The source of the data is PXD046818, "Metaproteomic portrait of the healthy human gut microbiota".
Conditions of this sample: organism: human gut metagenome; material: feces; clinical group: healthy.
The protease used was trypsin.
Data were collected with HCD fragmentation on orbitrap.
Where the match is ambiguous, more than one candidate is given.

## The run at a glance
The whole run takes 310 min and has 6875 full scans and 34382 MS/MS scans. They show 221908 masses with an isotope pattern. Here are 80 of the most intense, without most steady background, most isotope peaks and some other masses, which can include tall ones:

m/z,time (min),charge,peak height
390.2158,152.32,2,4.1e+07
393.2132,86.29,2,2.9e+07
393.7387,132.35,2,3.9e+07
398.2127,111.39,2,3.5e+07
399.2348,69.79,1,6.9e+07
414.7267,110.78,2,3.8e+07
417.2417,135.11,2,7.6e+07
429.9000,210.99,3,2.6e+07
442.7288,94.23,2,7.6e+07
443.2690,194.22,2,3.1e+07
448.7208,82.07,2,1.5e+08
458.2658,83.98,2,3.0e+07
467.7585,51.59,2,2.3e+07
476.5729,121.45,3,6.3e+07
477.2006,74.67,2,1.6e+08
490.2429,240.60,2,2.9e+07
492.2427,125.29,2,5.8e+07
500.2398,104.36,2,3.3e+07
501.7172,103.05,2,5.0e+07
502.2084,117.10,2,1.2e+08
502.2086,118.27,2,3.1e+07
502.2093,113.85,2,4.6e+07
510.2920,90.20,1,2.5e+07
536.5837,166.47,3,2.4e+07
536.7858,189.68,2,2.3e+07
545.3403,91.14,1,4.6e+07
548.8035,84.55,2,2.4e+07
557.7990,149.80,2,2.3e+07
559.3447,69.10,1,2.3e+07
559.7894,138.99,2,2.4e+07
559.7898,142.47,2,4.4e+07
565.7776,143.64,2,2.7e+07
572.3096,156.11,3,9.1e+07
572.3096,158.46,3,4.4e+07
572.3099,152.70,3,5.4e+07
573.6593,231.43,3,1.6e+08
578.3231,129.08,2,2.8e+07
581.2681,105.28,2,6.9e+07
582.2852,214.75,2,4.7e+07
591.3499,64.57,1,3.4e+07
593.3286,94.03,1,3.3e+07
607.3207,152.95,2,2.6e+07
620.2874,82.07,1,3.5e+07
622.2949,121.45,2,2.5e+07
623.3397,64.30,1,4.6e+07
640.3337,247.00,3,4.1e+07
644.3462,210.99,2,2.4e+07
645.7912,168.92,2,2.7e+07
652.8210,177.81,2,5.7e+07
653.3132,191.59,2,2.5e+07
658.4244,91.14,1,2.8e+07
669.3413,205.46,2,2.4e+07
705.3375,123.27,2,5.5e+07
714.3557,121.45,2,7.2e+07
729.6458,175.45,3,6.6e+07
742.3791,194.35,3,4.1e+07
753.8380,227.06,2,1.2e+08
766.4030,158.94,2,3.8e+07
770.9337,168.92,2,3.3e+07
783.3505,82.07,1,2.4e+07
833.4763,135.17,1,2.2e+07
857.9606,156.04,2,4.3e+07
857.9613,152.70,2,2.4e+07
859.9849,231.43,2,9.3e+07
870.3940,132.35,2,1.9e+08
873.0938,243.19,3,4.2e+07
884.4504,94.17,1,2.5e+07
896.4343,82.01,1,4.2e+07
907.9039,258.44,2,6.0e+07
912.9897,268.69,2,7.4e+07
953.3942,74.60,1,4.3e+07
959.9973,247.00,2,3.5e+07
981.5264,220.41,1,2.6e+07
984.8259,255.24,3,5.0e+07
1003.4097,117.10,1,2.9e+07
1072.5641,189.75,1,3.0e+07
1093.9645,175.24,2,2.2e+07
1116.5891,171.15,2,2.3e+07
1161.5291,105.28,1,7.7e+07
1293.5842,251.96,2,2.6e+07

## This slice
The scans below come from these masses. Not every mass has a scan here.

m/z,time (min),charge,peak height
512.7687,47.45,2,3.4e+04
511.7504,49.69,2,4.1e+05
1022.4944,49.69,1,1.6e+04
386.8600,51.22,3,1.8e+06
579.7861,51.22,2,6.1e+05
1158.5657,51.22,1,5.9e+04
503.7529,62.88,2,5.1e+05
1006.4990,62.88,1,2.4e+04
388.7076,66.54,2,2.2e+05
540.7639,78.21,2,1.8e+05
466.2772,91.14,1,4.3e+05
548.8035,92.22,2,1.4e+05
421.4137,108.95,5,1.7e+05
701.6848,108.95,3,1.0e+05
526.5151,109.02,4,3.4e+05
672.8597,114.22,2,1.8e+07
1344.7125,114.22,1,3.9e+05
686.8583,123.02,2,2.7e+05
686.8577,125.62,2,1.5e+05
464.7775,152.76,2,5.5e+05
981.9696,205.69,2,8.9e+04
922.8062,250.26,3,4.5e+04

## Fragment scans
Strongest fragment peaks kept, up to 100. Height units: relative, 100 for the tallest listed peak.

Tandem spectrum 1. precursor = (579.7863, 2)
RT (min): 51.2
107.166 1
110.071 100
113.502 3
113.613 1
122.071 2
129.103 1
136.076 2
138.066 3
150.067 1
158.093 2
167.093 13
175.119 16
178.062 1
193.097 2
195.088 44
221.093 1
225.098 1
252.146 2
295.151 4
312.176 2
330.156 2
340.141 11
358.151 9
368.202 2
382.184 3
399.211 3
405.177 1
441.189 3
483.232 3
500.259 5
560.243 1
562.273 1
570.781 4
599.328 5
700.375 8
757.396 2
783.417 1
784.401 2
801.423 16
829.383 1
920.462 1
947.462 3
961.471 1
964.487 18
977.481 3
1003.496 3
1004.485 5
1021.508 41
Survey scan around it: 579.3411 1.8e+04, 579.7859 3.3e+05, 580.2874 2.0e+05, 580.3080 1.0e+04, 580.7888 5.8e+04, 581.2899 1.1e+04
Best hit: HGYTTVTSHR
Chance of being right: 99%
Fragment matches: 110.07 is imm. H; 195.09 is b2; 1021.51 is y9; 964.49 is y8; 801.42 is y7; 175.12 is y1; 167.09 is a2; 340.14 is b3-H2O; 358.15 is b3; 700.38 is y6; 500.26 is y4; 1004.49 is y9-NH3; 599.33 is y5; 570.78 is parent-H2O++; 295.15 is y2-NH3; 483.23 is y4-NH3; 382.18 is y3-NH3; 399.21 is y3; 441.19 is b4-H2O; 1003.50 is y9-H2O; 947.46 is y8-NH3; 312.18 is y2; 193.10 is int GY-CO; 784.40 is y7-NH3; 136.08 is imm. Y; 158.09 is y1-NH3; 221.09 is int GY; 225.10 is int SH; 829.38 is b8-H2O; 560.24 is b5; 783.42 is y7-H2O

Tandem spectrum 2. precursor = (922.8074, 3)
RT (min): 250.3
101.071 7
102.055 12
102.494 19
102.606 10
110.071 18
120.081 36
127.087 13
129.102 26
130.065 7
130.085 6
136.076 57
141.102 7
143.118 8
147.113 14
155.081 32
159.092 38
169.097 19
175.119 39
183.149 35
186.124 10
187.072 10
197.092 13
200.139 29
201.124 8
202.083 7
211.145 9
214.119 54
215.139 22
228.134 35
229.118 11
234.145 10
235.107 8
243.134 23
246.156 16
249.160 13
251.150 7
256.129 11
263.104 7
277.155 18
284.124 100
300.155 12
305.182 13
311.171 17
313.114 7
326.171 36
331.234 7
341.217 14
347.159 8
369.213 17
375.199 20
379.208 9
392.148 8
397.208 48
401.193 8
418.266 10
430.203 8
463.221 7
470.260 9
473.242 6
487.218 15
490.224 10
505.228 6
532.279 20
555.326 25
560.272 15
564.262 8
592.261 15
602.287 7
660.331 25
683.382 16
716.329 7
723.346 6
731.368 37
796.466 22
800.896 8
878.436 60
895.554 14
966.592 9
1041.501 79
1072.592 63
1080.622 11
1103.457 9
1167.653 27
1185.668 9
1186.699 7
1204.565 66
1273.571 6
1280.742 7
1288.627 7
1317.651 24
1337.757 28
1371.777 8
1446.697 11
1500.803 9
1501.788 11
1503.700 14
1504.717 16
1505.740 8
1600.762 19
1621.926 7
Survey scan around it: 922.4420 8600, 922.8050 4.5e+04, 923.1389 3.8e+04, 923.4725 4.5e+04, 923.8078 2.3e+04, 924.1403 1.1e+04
Best hit: VNPIDFENSEGNLGLSNAVLQHLASK
Chance of being right: 99%
Fragment matches: 214.12 is b2; 326.17 is int PID; 120.08 is imm. F; 1337.76 is y13; 1167.65 is y11; 129.10 is y1-H2O; 555.33 is y5; 796.47 is y7; 110.07 is imm. H; 311.17 is b3; 683.38 is y6; 341.22 is int VLQ; 147.11 is y1; 895.55 is y8; 305.18 is y3; 197.09 is b2-NH3; 102.06 is imm. E; 1080.62 is y10; 418.27 is y4; 234.15 is y2; 186.12 is a2; 379.21 is int LQH; 966.59 is y9; 392.15 is int DFE; 201.12 is y4-NH3++; 1621.93 is y16; 602.29 is int PIDFE; 1280.74 is y12; 101.07 is imm. Q; 716.33 is int PIDFEN; 130.09 is y1-NH3; 473.24 is int PIDF; 505.23 is int IDFE
Likely interfering peptide: LEPGELYYFAGIDEAR [z=2] - 175.12 is y1; 243.13 is b2; 246.16 is y2; 375.20 is y3; 397.21 is b4; 490.22 is y4; 660.33 is y6; 731.37 is y7; 878.44 is y8; 1041.50 is y9; 1204.57 is y10; 1317.65 is y11; 1446.70 is y12; 1600.76 is y14

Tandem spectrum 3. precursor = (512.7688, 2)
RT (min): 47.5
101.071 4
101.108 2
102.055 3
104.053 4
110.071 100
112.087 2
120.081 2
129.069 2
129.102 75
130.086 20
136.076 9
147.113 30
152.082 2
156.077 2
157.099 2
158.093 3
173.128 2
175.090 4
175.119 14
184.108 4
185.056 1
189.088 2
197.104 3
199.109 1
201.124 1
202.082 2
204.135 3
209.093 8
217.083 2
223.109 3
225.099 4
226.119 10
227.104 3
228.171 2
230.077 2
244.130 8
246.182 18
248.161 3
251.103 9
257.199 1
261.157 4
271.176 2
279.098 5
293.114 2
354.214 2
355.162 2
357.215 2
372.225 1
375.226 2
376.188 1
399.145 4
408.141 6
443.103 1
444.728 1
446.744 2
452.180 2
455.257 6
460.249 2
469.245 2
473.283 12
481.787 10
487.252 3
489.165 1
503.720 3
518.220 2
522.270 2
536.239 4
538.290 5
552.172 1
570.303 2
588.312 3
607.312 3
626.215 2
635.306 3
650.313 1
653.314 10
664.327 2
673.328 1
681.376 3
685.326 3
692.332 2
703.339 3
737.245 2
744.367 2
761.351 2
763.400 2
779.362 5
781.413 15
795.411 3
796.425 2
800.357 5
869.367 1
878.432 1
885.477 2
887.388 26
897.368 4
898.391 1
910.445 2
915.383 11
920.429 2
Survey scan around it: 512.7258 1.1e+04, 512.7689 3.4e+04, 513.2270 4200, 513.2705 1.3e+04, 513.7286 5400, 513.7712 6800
Best hit: DKKDYEVK
Chance of being right: 99%
Fragment matches: 129.10 is y1-H2O; 147.11 is y1; 130.09 is y1-NH3; 246.18 is y2; 781.41 is y6; 226.12 is b2-H2O; 653.31 is y5; 136.08 is imm. Y; 244.13 is b2; 455.26 is y7++; 408.14 is int DYE; 779.36 is b6; 538.29 is y4; 536.24 is int KDYE; 487.25 is b4; 635.31 is y5-H2O; 227.10 is b2-NH3; 102.06 is imm. E; 763.40 is y6-H2O; 761.35 is b6-H2O; 357.22 is y3-H2O; 446.74 is y7-NH3++; 101.11 is imm. K; 228.17 is y2-H2O; 354.21 is b3-H2O; 469.25 is b4-H2O; 375.23 is y3; 650.31 is b5; 878.43 is b7; 372.23 is b3

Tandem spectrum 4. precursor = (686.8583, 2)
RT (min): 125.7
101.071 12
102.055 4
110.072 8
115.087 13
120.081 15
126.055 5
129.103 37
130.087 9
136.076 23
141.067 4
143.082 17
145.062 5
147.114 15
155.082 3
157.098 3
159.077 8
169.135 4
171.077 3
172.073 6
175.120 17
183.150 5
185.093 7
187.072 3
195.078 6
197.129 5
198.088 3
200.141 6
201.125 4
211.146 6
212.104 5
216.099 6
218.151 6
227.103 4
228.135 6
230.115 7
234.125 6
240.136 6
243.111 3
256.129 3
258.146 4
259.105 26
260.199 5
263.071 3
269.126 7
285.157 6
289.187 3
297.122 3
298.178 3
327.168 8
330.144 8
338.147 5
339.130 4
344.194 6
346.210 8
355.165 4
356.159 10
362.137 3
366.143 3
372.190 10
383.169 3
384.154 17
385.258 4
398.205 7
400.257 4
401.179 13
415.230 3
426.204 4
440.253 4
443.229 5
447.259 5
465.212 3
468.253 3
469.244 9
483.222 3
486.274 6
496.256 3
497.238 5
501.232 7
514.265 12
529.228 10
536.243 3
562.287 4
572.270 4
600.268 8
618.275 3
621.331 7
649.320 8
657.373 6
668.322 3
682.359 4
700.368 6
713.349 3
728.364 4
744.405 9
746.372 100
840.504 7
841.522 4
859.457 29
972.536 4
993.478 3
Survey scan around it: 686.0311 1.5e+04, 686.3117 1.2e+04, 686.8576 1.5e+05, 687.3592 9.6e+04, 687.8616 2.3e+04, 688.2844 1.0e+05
Best hit: AASGNIIPSS(fo)TGAAK
Chance of being right: 85%
Fragment matches: 746.37 is y8; 129.10 is y1-H2O; 859.46 is y9; 259.11 is int SGN; 384.15 is b5-NH3; 143.08 is b2; 147.11 is y1; 401.18 is b5; 115.09 is a2; 514.27 is b6; 529.23 is int PSS(fo)TGA; 372.19 is int SGNI; 130.09 is y1-NH3; 649.32 is y7; 346.21 is y4; 330.14 is int ASGN; 230.12 is b3; 269.13 is b4-H2O; 200.14 is y2-H2O; 285.16 is int GNI; 216.10 is int ASG; 218.15 is y2; 497.24 is b6-NH3; 447.26 is y5; 212.10 is b3-H2O; 562.29 is y6; 972.54 is y10; 728.36 is y8-H2O; 201.13 is y2-NH3; 496.26 is b6-H2O; 198.09 is int ASG-H2O; 383.17 is b5-H2O; 298.18 is int IPS; 289.19 is y3

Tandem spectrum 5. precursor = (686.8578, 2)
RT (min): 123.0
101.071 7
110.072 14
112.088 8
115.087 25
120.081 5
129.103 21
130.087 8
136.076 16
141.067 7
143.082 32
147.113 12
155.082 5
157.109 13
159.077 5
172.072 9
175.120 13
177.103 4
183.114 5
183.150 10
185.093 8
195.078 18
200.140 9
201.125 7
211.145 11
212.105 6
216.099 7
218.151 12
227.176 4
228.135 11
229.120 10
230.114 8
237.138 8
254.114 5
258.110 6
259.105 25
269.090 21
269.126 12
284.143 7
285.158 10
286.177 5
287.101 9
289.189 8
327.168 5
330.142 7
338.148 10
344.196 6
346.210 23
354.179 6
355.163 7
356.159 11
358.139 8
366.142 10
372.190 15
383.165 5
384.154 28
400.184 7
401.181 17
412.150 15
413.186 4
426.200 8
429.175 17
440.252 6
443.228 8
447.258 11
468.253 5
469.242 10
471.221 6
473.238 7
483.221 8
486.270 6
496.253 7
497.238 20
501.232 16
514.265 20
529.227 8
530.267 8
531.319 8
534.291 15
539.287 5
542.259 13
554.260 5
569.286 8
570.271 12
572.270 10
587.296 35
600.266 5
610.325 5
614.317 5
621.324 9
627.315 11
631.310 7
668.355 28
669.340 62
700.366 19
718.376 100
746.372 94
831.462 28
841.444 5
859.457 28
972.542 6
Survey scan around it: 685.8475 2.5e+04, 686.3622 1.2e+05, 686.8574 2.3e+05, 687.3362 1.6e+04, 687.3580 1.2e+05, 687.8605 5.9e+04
The same precursor as scan 4, but 3 min earlier. A modification may sit on another residue here, which would move the fragments between the two sites. Recurring here: that scan's y1, y2, y3, y4, y5, y8, y9 and y10.
Best hit: AASGNIIPS(fo)STGAAK
Chance of being right: 55%
Fragment matches: 746.37 is y8; 143.08 is b2; 384.15 is b5-NH3; 859.46 is y9; 259.11 is int SGN; 115.09 is a2; 346.21 is y4; 129.10 is y1-H2O; 497.24 is b6-NH3; 514.27 is b6; 401.18 is b5; 372.19 is int SGNI; 534.29 is y6; 147.11 is y1; 269.13 is b4-H2O; 218.15 is y2; 447.26 is y5; 285.16 is int GNI; 200.14 is y2-H2O; 529.23 is int PS(fo)STGA; 130.09 is y1-NH3; 230.11 is b3; 289.19 is y3; 216.10 is int ASG; 330.14 is int ASGN; 631.31 is y7-H2O; 496.25 is b6-H2O; 201.13 is y2-NH3; 486.27 is a6; 972.54 is y10; 212.11 is b3-H2O; 841.44 is y9-H2O; 610.33 is b7-NH3

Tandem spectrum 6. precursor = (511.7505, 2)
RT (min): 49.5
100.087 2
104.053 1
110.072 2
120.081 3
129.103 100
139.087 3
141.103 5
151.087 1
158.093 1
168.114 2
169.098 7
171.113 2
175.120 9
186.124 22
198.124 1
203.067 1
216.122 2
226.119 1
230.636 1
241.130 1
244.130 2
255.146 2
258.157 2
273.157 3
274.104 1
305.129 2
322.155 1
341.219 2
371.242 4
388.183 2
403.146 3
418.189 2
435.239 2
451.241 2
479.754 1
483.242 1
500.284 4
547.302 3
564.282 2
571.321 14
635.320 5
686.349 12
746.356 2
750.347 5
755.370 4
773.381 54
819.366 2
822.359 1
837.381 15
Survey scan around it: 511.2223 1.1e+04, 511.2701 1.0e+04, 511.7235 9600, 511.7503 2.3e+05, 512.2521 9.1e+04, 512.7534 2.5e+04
Best hit: GKSDAEIM(ox)R
Chance of being right: 99%
Fragment matches: 773.38 is y7-CH4SO; 186.12 is b2; 837.38 is y7; 571.32 is y5-CH4SO; 686.35 is y6-CH4SO; 175.12 is y1; 169.10 is b2-NH3; 635.32 is y5; 750.35 is y6; 500.28 is y4-CH4SO; 371.24 is y3-CH4SO; 273.16 is b3; 403.15 is int SDAE; 435.24 is y3; 255.15 is b3-H2O; 451.24 is y8-CH4SO++; 168.11 is b2-H2O; 564.28 is y4; 819.37 is y7-H2O; 305.13 is y2-NH3; 258.16 is y2-CH4SO; 388.18 is b4; 158.09 is y1-NH3; 479.75 is parent-CH4SO++; 483.24 is y8++; 274.10 is int SDA; 322.16 is y2; 104.05 is imm. M

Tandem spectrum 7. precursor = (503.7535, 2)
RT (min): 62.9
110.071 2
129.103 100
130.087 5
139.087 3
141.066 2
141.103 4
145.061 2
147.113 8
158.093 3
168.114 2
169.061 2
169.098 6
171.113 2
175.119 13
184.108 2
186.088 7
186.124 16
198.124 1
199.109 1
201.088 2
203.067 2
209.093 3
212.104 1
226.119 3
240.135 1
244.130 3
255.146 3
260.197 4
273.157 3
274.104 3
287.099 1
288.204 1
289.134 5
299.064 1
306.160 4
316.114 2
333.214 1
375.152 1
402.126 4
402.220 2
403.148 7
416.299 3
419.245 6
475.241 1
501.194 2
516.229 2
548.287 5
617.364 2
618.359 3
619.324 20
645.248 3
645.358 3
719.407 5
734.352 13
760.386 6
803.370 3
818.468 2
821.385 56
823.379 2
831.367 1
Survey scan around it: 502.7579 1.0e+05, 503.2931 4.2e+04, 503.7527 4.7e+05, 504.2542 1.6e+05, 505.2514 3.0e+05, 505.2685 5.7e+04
Against scan 6, the neutral mass is about 15.99 Da lighter. The peaks in common include scan 6's b2, b3 and y1. Moved by the same mass: scan 6's y2 to 306.16, y3 to 419.25, y4 to 548.29, y5 to 619.32, y6 to 734.35.
Best hit: GKSDAEIMR
Chance of being right: 99%
Fragment matches: 821.39 is y7; 619.32 is y5; 186.12 is b2; 175.12 is y1; 734.35 is y6; 403.15 is int SDAE; 169.10 is b2-NH3; 419.25 is y3; 548.29 is y4; 289.13 is y2-NH3; 306.16 is y2; 803.37 is y7-H2O; 158.09 is y1-NH3; 273.16 is b3; 274.10 is int SDA; 255.15 is b3-H2O; 201.09 is int AE; 203.07 is int SD; 168.11 is b2-H2O; 402.22 is y3-NH3; 316.11 is int DAE; 475.24 is y8++

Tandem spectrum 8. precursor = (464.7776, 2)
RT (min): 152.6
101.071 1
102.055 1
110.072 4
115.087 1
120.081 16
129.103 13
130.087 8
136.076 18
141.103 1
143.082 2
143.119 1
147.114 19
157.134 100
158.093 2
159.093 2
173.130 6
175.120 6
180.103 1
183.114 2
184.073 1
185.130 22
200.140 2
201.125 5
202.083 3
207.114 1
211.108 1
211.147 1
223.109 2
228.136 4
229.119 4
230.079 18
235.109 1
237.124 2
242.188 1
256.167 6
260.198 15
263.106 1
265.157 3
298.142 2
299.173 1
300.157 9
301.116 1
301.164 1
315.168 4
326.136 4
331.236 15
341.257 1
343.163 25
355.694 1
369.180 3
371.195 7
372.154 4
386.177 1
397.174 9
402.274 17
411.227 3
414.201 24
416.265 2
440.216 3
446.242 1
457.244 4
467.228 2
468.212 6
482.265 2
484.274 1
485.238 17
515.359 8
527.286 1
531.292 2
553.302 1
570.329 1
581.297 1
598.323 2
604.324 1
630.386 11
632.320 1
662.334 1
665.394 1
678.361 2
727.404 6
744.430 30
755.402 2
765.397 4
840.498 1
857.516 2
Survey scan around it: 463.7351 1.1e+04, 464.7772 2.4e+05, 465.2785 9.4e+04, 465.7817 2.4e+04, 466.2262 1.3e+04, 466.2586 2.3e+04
Best hit: LN(deam)NALAAIK
Chance of being right: 80%
Also possible: LNN(deam)ALAAIK, 10%; VQDALALAK, 5%
Fragment matches under the best match: 343.16 is b3; 414.20 is b4; 147.11 is y1; 402.27 is y4; 331.24 is y3; 260.20 is y2; 129.10 is y1-H2O; 397.17 is b4-NH3; 515.36 is y5; 130.09 is y1-NH3; 256.17 is int ALA; 201.13 is a2; 326.14 is b3-NH3; 229.12 is b2; 315.17 is a3; 598.32 is b6; 581.30 is b6-NH3; 299.17 is int NAL; 242.19 is y2-H2O; 211.11 is b2-H2O; 570.33 is a6; 301.12 is int N(deam)NA; 527.29 is b5

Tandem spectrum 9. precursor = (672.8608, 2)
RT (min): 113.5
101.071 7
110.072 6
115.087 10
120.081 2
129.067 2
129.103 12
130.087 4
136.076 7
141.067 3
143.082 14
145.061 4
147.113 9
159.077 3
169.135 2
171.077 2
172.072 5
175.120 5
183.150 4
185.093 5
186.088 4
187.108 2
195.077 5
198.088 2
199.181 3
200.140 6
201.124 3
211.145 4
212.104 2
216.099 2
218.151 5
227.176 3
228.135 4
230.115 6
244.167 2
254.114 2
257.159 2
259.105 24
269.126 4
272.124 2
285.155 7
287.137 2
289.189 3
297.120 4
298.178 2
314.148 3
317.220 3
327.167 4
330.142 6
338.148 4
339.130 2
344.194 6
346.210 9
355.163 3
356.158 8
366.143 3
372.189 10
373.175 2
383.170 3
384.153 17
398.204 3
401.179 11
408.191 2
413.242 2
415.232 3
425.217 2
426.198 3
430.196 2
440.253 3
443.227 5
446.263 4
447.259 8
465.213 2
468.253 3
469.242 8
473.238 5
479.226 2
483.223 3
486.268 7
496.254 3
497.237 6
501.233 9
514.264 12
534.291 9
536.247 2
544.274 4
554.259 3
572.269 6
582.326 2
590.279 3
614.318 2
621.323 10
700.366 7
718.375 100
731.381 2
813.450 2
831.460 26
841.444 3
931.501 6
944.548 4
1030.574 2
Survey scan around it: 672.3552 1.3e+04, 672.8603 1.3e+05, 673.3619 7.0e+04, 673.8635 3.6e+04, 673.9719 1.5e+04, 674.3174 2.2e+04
Compared with scan 4, the neutral mass is about 27.99 Da lighter. Shared peaks include that scan's b3, b5, b6, y1, y2, y3, y4 and y5. Shifted by that mass: scan 4's y6 to 534.29, y7 to 621.32, y8 to 718.38, y9 to 831.46, y10 to 944.55.
Best hit: AASGNIIPSSTGAAK
Chance of being right: 99%
Fragment matches: 718.38 is y8; 831.46 is y9; 259.11 is int SGN; 384.15 is b5-NH3; 143.08 is b2; 514.26 is b6; 129.10 is y1-H2O; 401.18 is b5; 115.09 is a2; 621.32 is y7; 372.19 is int SGNI; 147.11 is y1; 346.21 is y4; 501.23 is int PSSTGA; 534.29 is y6; 447.26 is y5; 700.37 is y8-H2O; 101.07 is int GA-CO; 486.27 is a6; 285.16 is int GNI; 230.12 is b3; 200.14 is y2-H2O; 330.14 is int ASGN; 497.24 is b6-NH3; 218.15 is y2; 172.07 is int GN; 185.09 is int PS; 269.13 is b4-H2O; 228.14 is int NI; 211.15 is int IP; 944.55 is y10; 183.15 is int IP-CO; 145.06 is int SG; 130.09 is y1-NH3; 199.18 is int II-CO; 289.19 is y3; 227.18 is int II; 159.08 is int AS; 201.12 is y2-NH3; 496.25 is b6-H2O; 383.17 is b5-H2O; 141.07 is int AS-H2O; 212.10 is b3-H2O; 254.11 is int PSS-H2O; 216.10 is int ASG; 373.18 is int PSST; 287.14 is b4; 272.12 is int PSS; 430.20 is int PSSTG; 129.07 is int GA; 813.45 is y9-H2O; 298.18 is int IPS; 198.09 is int ASG-H2O

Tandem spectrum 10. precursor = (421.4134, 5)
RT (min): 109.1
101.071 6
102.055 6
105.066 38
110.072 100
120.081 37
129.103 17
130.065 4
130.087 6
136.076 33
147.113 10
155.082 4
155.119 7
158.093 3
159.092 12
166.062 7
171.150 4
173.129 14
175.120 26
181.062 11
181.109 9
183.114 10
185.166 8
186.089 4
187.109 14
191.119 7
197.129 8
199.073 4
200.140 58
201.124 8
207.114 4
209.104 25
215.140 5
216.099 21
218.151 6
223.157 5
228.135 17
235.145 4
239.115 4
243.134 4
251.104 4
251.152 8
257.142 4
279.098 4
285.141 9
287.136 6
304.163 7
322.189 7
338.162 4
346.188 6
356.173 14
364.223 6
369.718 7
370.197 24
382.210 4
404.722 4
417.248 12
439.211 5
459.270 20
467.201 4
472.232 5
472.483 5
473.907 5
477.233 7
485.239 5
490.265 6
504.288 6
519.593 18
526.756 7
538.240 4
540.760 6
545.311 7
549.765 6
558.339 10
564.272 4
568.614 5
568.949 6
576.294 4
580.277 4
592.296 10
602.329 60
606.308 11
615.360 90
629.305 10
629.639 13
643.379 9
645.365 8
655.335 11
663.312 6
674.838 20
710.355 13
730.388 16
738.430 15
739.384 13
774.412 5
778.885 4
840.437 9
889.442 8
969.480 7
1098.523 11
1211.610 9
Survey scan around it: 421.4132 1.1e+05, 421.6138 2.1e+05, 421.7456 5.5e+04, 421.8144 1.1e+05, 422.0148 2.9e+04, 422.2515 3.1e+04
Best hit: LSQAFHAHLEETHGQIER
Chance of being right: 99%
Fragment matches: 110.07 is imm. H; 602.33 is y5; 120.08 is imm. F; 175.12 is y1; 370.20 is y6++; 674.84 is y11++; 519.59 is y13+++; 173.13 is a2; 356.17 is int AFH; 739.38 is y6; 710.36 is y12++; 417.25 is y3; 1098.52 is y9; 606.31 is y10++; 592.30 is y15+++; 183.11 is b2-H2O; 1211.61 is y10; 840.44 is y7; 201.12 is b2; 322.19 is int AHL; 545.31 is y4; 304.16 is y2; 969.48 is y8; 102.06 is imm. E; 549.77 is y9++; 540.76 is y9-H2O++; 101.07 is imm. Q; 287.14 is y2-NH3; 568.95 is y14+++ isotope; 473.91 is y12+++; 485.24 is y8++; 568.61 is y14+++; 778.89 is y13++; 382.21 is b4-H2O; 158.09 is y1-NH3
Likely interfering peptide: NLGVINGR [z=2] - 228.14 is b2; 346.19 is y3; 459.27 is y4; 558.34 is y5; 615.36 is y6

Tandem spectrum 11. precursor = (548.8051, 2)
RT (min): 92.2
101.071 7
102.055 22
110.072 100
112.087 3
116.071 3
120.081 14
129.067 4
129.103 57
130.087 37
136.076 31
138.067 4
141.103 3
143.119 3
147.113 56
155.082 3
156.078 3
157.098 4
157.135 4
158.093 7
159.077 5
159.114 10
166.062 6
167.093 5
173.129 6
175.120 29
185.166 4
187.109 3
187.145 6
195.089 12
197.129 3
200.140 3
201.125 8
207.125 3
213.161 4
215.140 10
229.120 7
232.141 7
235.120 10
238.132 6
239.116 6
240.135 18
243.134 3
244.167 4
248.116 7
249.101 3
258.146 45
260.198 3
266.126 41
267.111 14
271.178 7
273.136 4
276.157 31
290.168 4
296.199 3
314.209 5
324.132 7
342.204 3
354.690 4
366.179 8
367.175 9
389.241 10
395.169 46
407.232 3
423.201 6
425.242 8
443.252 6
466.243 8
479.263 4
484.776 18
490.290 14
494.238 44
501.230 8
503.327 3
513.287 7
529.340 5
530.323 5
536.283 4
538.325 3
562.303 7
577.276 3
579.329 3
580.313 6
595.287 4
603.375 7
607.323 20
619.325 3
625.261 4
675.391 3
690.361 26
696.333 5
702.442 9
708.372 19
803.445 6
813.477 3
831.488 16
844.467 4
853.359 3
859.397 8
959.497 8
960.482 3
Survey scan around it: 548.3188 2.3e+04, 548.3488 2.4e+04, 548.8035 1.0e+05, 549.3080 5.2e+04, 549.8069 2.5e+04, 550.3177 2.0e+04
Best hit: AGHEVITIEK
Chance of being right: 99%
Fragment matches: 110.07 is imm. H; 129.10 is y1-H2O; 147.11 is y1; 395.17 is b4; 258.15 is y2-H2O; 494.24 is b5; 266.13 is b3; 130.09 is y1-NH3; 276.16 is y2; 690.36 is b7-H2O; 102.06 is imm. E; 607.32 is b6; 708.37 is b7; 484.78 is y8++; 831.49 is y7; 490.29 is y4; 267.11 is int HE; 195.09 is int GH; 389.24 is y3; 215.14 is int IT; 702.44 is y6; 367.18 is a4; 466.24 is a5; 201.13 is int EV-CO; 366.18 is int HEV; 603.38 is y5; 248.12 is b3-H2O; 229.12 is int EV; 513.29 is y9++; 324.13 is int GHE; 101.07 is a2; 187.15 is int IT-CO; 443.25 is int EVIT; 238.13 is a3; 239.12 is int HE-CO; 803.45 is b8-H2O; 423.20 is int GHEV; 167.09 is int GH-CO; 314.21 is int VIT; 479.26 is int HEVI; 185.17 is int VI-CO; 354.69 is b7++; 129.07 is b2; 213.16 is int VI; 342.20 is int EVI; 579.33 is a6; 249.10 is int HE-H2O; 296.20 is int VIT-H2O; 197.13 is int IT-H2O; 813.48 is y7-H2O; 243.13 is int IE

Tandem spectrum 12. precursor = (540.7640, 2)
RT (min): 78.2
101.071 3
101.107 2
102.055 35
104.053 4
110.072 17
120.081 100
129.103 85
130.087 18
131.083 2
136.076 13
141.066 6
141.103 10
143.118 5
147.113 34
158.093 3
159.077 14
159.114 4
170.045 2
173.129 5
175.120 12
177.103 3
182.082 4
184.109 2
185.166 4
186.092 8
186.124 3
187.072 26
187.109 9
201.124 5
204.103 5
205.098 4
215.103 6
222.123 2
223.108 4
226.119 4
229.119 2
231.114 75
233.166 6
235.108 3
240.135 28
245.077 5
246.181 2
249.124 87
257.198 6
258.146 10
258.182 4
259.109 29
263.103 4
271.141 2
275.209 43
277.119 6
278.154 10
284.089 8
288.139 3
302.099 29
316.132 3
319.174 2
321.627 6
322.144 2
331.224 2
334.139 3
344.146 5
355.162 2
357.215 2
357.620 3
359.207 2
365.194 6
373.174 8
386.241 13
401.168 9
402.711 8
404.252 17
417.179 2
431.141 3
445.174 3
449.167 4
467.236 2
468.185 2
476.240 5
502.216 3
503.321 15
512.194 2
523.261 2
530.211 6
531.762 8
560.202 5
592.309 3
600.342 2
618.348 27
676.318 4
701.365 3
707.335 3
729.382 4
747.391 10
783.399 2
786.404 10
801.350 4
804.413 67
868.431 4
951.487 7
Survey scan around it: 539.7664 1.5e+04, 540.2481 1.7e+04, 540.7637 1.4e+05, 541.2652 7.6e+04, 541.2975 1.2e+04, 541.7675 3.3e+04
Best hit: EFGEDVEKK
Chance of being right: 99%
Fragment matches: 120.08 is imm. F; 249.12 is a2; 129.10 is y1-H2O; 804.41 is y7; 275.21 is y2; 102.06 is a1; 147.11 is y1; 259.11 is b2-H2O; 302.10 is int GED; 240.14 is int EK-H2O; 618.35 is y5; 187.07 is int GE; 130.09 is y1-NH3; 404.25 is y3; 503.32 is y4; 159.08 is int GE-CO; 386.24 is y3-H2O; 747.39 is y6; 786.40 is y7-H2O; 258.15 is int EK; 187.11 is int DV-CO; 401.17 is int GEDV; 531.76 is parent-H2O++; 284.09 is int GED-H2O; 402.71 is y7++; 951.49 is y8; 365.19 is y6-H2O++; 277.12 is b2; 257.20 is y2-H2O; 215.10 is int DV; 344.15 is int EDV; 201.12 is int VE-CO; 560.20 is b5-H2O; 476.24 is y8++; 245.08 is int ED; 205.10 is int FG; 729.38 is y6-H2O; 258.18 is y2-NH3; 449.17 is int FGED; 445.17 is b4-H2O; 334.14 is b3; 316.13 is b3-H2O; 177.10 is int FG-CO; 229.12 is int VE; 357.22 is int VEK; 467.24 is y8-H2O++; 101.11 is imm. K; 600.34 is y5-H2O

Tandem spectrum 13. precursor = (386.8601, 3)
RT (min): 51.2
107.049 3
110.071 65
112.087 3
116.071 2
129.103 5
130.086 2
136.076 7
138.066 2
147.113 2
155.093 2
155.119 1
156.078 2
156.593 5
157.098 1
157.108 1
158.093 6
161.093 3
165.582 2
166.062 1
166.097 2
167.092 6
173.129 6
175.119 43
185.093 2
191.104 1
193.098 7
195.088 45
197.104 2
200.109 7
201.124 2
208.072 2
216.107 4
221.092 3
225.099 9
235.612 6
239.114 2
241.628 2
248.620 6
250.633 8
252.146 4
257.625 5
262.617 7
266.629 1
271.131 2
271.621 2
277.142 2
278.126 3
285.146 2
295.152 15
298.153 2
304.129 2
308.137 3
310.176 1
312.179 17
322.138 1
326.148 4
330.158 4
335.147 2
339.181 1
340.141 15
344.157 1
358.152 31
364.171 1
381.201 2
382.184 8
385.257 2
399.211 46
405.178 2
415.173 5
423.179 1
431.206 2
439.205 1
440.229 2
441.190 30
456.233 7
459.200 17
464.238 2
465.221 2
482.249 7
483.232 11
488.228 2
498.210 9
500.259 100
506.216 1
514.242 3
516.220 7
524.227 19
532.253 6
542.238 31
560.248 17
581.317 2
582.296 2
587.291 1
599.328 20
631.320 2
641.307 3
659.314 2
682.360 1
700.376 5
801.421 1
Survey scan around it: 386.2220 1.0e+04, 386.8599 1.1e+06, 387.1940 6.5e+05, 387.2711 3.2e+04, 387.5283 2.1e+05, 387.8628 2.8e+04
The same neutral mass as scan 1, at another charge and at about the same time. The peaks in common include that scan's b5, y1, y2, y3, y4, y5, y6 and y7.
Best hit: HGYTTVTSHR
Chance of being right: 99%
Fragment matches: 500.26 is y4; 110.07 is imm. H; 399.21 is y3; 195.09 is b2; 175.12 is y1; 542.24 is b5-H2O; 358.15 is b3; 441.19 is b4-H2O; 599.33 is y5; 560.25 is b5; 312.18 is y2; 459.20 is b4; 340.14 is b3-H2O; 295.15 is y2-NH3; 483.23 is y4-NH3; 225.10 is int SH; 382.18 is y3-NH3; 250.63 is y4++; 482.25 is y4-H2O; 193.10 is int GY-CO; 200.11 is y3++; 136.08 is imm. Y; 158.09 is y1-NH3; 167.09 is a2; 532.25 is a5; 173.13 is int TV-CO; 156.59 is y2++; 700.38 is y6; 326.15 is int TSH; 221.09 is int GY; 641.31 is b6-H2O; 308.14 is int TSH-H2O; 112.09 is imm. R-NH3; 631.32 is a6; 197.10 is int SH-CO; 431.21 is a4; 581.32 is y5-H2O; 304.13 is int GYT-H2O; 381.20 is y3-H2O; 241.63 is y4-H2O++; 659.31 is b6; 582.30 is y5-NH3; 271.62 is b5-H2O++; 201.12 is int TV; 682.36 is y6-H2O; 157.11 is y1-H2O; 191.10 is y3-H2O++; 801.42 is y7; 322.14 is int GYT

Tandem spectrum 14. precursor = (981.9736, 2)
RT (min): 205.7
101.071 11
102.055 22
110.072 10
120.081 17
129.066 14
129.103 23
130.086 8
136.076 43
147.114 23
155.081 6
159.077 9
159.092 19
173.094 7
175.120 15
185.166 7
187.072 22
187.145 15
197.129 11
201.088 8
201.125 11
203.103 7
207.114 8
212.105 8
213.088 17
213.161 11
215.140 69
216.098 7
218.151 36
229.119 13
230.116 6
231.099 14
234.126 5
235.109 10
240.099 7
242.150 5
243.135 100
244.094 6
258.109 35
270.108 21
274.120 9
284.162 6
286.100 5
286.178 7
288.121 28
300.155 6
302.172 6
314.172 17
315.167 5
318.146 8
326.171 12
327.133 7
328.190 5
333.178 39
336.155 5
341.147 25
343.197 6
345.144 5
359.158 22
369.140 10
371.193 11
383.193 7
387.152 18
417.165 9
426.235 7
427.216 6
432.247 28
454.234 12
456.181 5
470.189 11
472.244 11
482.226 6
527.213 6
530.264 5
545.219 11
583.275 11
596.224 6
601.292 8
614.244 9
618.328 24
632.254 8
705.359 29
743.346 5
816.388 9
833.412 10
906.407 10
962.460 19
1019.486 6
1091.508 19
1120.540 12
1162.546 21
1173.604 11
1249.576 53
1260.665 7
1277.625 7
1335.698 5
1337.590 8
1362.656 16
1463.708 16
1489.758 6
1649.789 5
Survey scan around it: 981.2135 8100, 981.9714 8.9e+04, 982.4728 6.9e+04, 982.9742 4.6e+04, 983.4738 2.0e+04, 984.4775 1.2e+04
Best hit: LEAGETLSAEEQSWVDAK
Chance of being right: 99%
Fragment matches: 243.14 is b2; 215.14 is a2; 1249.58 is y11; 333.18 is y3; 218.15 is y2; 258.11 is int EQ; 705.36 is y6; 432.25 is y4; 288.12 is int GET; 618.33 is y5; 129.10 is y1-H2O; 147.11 is y1; 102.06 is imm. E; 359.16 is int AGET; 187.07 is int GE; 270.11 is int GET-H2O; 1162.55 is y10; 1091.51 is y9; 159.09 is imm. W; 962.46 is y8; 387.15 is int EEQ; 314.17 is b3; 213.09 is int ET-H2O; 1463.71 is y13; 1362.66 is y12; 129.07 is int AG; 231.10 is int ET; 371.19 is b4; 201.13 is y2-NH3; 101.07 is imm. Q; 583.28 is b6-H2O; 369.14 is int EEQ-H2O; 833.41 is y7; 274.12 is int SW; 159.08 is int SA; 417.17 is int SAEE; 816.39 is y7-NH3; 130.09 is y1-NH3; 201.09 is int EA; 601.29 is b6; 327.13 is int EQS-H2O; 173.09 is int EA-CO; 216.10 is int QS; 286.18 is a3; 240.10 is int EQ-H2O; 203.10 is int ET-CO; 302.17 is int TLS; 230.12 is int EQ-CO; 284.16 is int TLS-H2O; 343.20 is a4; 482.23 is b5-H2O; 315.17 is y3-H2O; 345.14 is int EQS; 1649.79 is y15

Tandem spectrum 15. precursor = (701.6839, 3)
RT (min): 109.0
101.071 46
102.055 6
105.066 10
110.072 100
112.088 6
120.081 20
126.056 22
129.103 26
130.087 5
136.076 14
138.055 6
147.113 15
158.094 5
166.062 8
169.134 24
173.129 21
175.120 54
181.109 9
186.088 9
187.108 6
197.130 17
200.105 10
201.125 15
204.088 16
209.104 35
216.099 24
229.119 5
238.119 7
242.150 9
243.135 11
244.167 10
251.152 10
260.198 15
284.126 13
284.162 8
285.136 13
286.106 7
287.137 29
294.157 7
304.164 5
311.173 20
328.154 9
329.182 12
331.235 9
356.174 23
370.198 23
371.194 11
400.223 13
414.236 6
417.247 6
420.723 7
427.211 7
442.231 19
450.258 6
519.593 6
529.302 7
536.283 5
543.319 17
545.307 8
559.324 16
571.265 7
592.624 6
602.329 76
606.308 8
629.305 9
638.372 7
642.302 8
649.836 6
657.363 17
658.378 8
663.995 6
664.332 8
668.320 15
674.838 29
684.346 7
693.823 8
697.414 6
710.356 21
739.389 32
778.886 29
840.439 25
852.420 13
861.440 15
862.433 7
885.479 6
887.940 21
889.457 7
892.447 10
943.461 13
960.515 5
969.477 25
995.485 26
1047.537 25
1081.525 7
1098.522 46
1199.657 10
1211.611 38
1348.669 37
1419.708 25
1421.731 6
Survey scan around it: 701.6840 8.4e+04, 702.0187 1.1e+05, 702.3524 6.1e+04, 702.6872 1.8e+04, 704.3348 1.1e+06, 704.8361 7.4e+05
Same neutral mass as scan 10, in a different charge state and at about the same time. Recurring here: scan 10's y7, y8, y9, y10, y10++, y11++, y12++ and y13++.
Best hit: LSQAFHAHLEETHGQIER
Chance of being right: 99%
Fragment matches: 110.07 is imm. H; 602.33 is y5; 175.12 is y1; 101.07 is imm. Q; 1098.52 is y9; 1211.61 is y10; 1348.67 is y11; 209.10 is int HA; 739.39 is y6; 674.84 is y11++; 778.89 is y13++; 287.14 is y2-NH3; 995.49 is y17++; 1419.71 is y12; 969.48 is y8; 840.44 is y7; 216.10 is int SQ; 356.17 is int AFH; 370.20 is y6++; 173.13 is a2; 710.36 is y12++; 887.94 is y15++; 120.08 is imm. F; 311.17 is b3-H2O; 201.13 is b2; 285.14 is int FH; 943.46 is y16-NH3++; 400.22 is b4; 852.42 is y14++; 329.18 is b3; 243.14 is int LE; 371.19 is int QIE; 251.15 is int HL; 200.11 is int QA; 892.45 is b8; 186.09 is int GQ; 181.11 is int HA-CO; 242.15 is int QI; 664.33 is y17+++ isotope; 606.31 is y10++; 545.31 is y4; 427.21 is int AFHA; 684.35 is b6; 420.72 is y7++; 102.06 is imm. E; 112.09 is imm. R-NH3; 417.25 is y3; 664.00 is y17+++; 304.16 is y2; 158.09 is y1-NH3

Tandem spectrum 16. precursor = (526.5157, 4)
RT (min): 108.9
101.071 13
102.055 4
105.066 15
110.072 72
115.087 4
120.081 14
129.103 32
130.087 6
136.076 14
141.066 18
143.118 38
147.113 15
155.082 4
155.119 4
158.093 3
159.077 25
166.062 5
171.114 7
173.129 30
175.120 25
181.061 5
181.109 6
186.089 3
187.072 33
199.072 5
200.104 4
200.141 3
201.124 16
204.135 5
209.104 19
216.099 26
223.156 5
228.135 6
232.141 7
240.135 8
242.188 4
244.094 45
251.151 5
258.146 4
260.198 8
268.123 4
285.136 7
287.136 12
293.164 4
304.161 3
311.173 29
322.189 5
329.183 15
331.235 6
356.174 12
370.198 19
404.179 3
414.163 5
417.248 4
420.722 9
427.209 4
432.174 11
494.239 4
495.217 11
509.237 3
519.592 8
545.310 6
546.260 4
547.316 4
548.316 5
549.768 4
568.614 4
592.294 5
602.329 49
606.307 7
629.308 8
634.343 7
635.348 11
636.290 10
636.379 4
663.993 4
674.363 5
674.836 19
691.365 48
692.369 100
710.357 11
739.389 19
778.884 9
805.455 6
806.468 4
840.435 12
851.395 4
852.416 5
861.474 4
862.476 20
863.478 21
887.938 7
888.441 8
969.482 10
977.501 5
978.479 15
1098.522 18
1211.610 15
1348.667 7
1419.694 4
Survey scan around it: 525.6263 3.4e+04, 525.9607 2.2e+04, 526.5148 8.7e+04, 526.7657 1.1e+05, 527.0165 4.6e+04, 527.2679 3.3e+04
Same neutral mass as scan 10, at another charge and at about the same time. Shared peaks include that scan's y10, y10++, y11++, y12++, y13++, y13+++, y14+++ and y15+++.
Best hit: LSQAFHAHLEETHGQIER
Chance of being right: 99%
Fragment matches: 110.07 is imm. H; 602.33 is y5; 173.13 is a2; 311.17 is b3-H2O; 175.12 is y1; 674.84 is y11++; 370.20 is y6++; 739.39 is y6; 1098.52 is y9; 201.12 is b2; 1211.61 is y10; 329.18 is b3; 120.08 is imm. F; 101.07 is imm. Q; 840.44 is y7; 356.17 is int AFH; 287.14 is y2-NH3; 710.36 is y12++; 969.48 is y8; 420.72 is y7++; 778.88 is y13++; 519.59 is y13+++; 888.44 is y15++ isotope; 606.31 is y10++; 1348.67 is y11; 887.94 is y15++; 545.31 is y4; 322.19 is int AHL; 852.42 is y14++; 592.29 is y15+++; 102.06 is imm. E; 1419.69 is y12; 417.25 is y3; 663.99 is y17+++; 427.21 is int AFHA; 549.77 is y9++; 568.61 is y14+++; 158.09 is y1-NH3; 509.24 is int HLEE; 304.16 is y2

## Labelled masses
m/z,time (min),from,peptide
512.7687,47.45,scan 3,DKKDYEVK
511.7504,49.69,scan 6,GKSDAEIM(ox)R
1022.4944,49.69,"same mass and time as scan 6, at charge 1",GKSDAEIM(ox)R
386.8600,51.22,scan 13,HGYTTVTSHR
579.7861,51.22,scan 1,HGYTTVTSHR
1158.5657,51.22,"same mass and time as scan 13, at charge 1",HGYTTVTSHR
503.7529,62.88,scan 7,GKSDAEIMR
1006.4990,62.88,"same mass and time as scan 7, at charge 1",GKSDAEIMR
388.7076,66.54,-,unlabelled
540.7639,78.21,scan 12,EFGEDVEKK
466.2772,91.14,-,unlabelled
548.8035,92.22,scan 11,AGHEVITIEK
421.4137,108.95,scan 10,LSQAFHAHLEETHGQIER
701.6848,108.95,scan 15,LSQAFHAHLEETHGQIER
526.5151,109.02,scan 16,LSQAFHAHLEETHGQIER
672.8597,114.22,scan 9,AASGNIIPSSTGAAK
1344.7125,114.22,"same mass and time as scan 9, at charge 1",AASGNIIPSSTGAAK
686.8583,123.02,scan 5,AASGNIIPS(fo)STGAAK (uncertain)
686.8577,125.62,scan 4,AASGNIIPSS(fo)TGAAK
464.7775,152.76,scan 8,LN(deam)NALAAIK (modification uncertain)
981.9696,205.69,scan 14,LEAGETLSAEEQSWVDAK
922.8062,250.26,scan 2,VNPIDFENSEGNLGLSNAVLQHLASK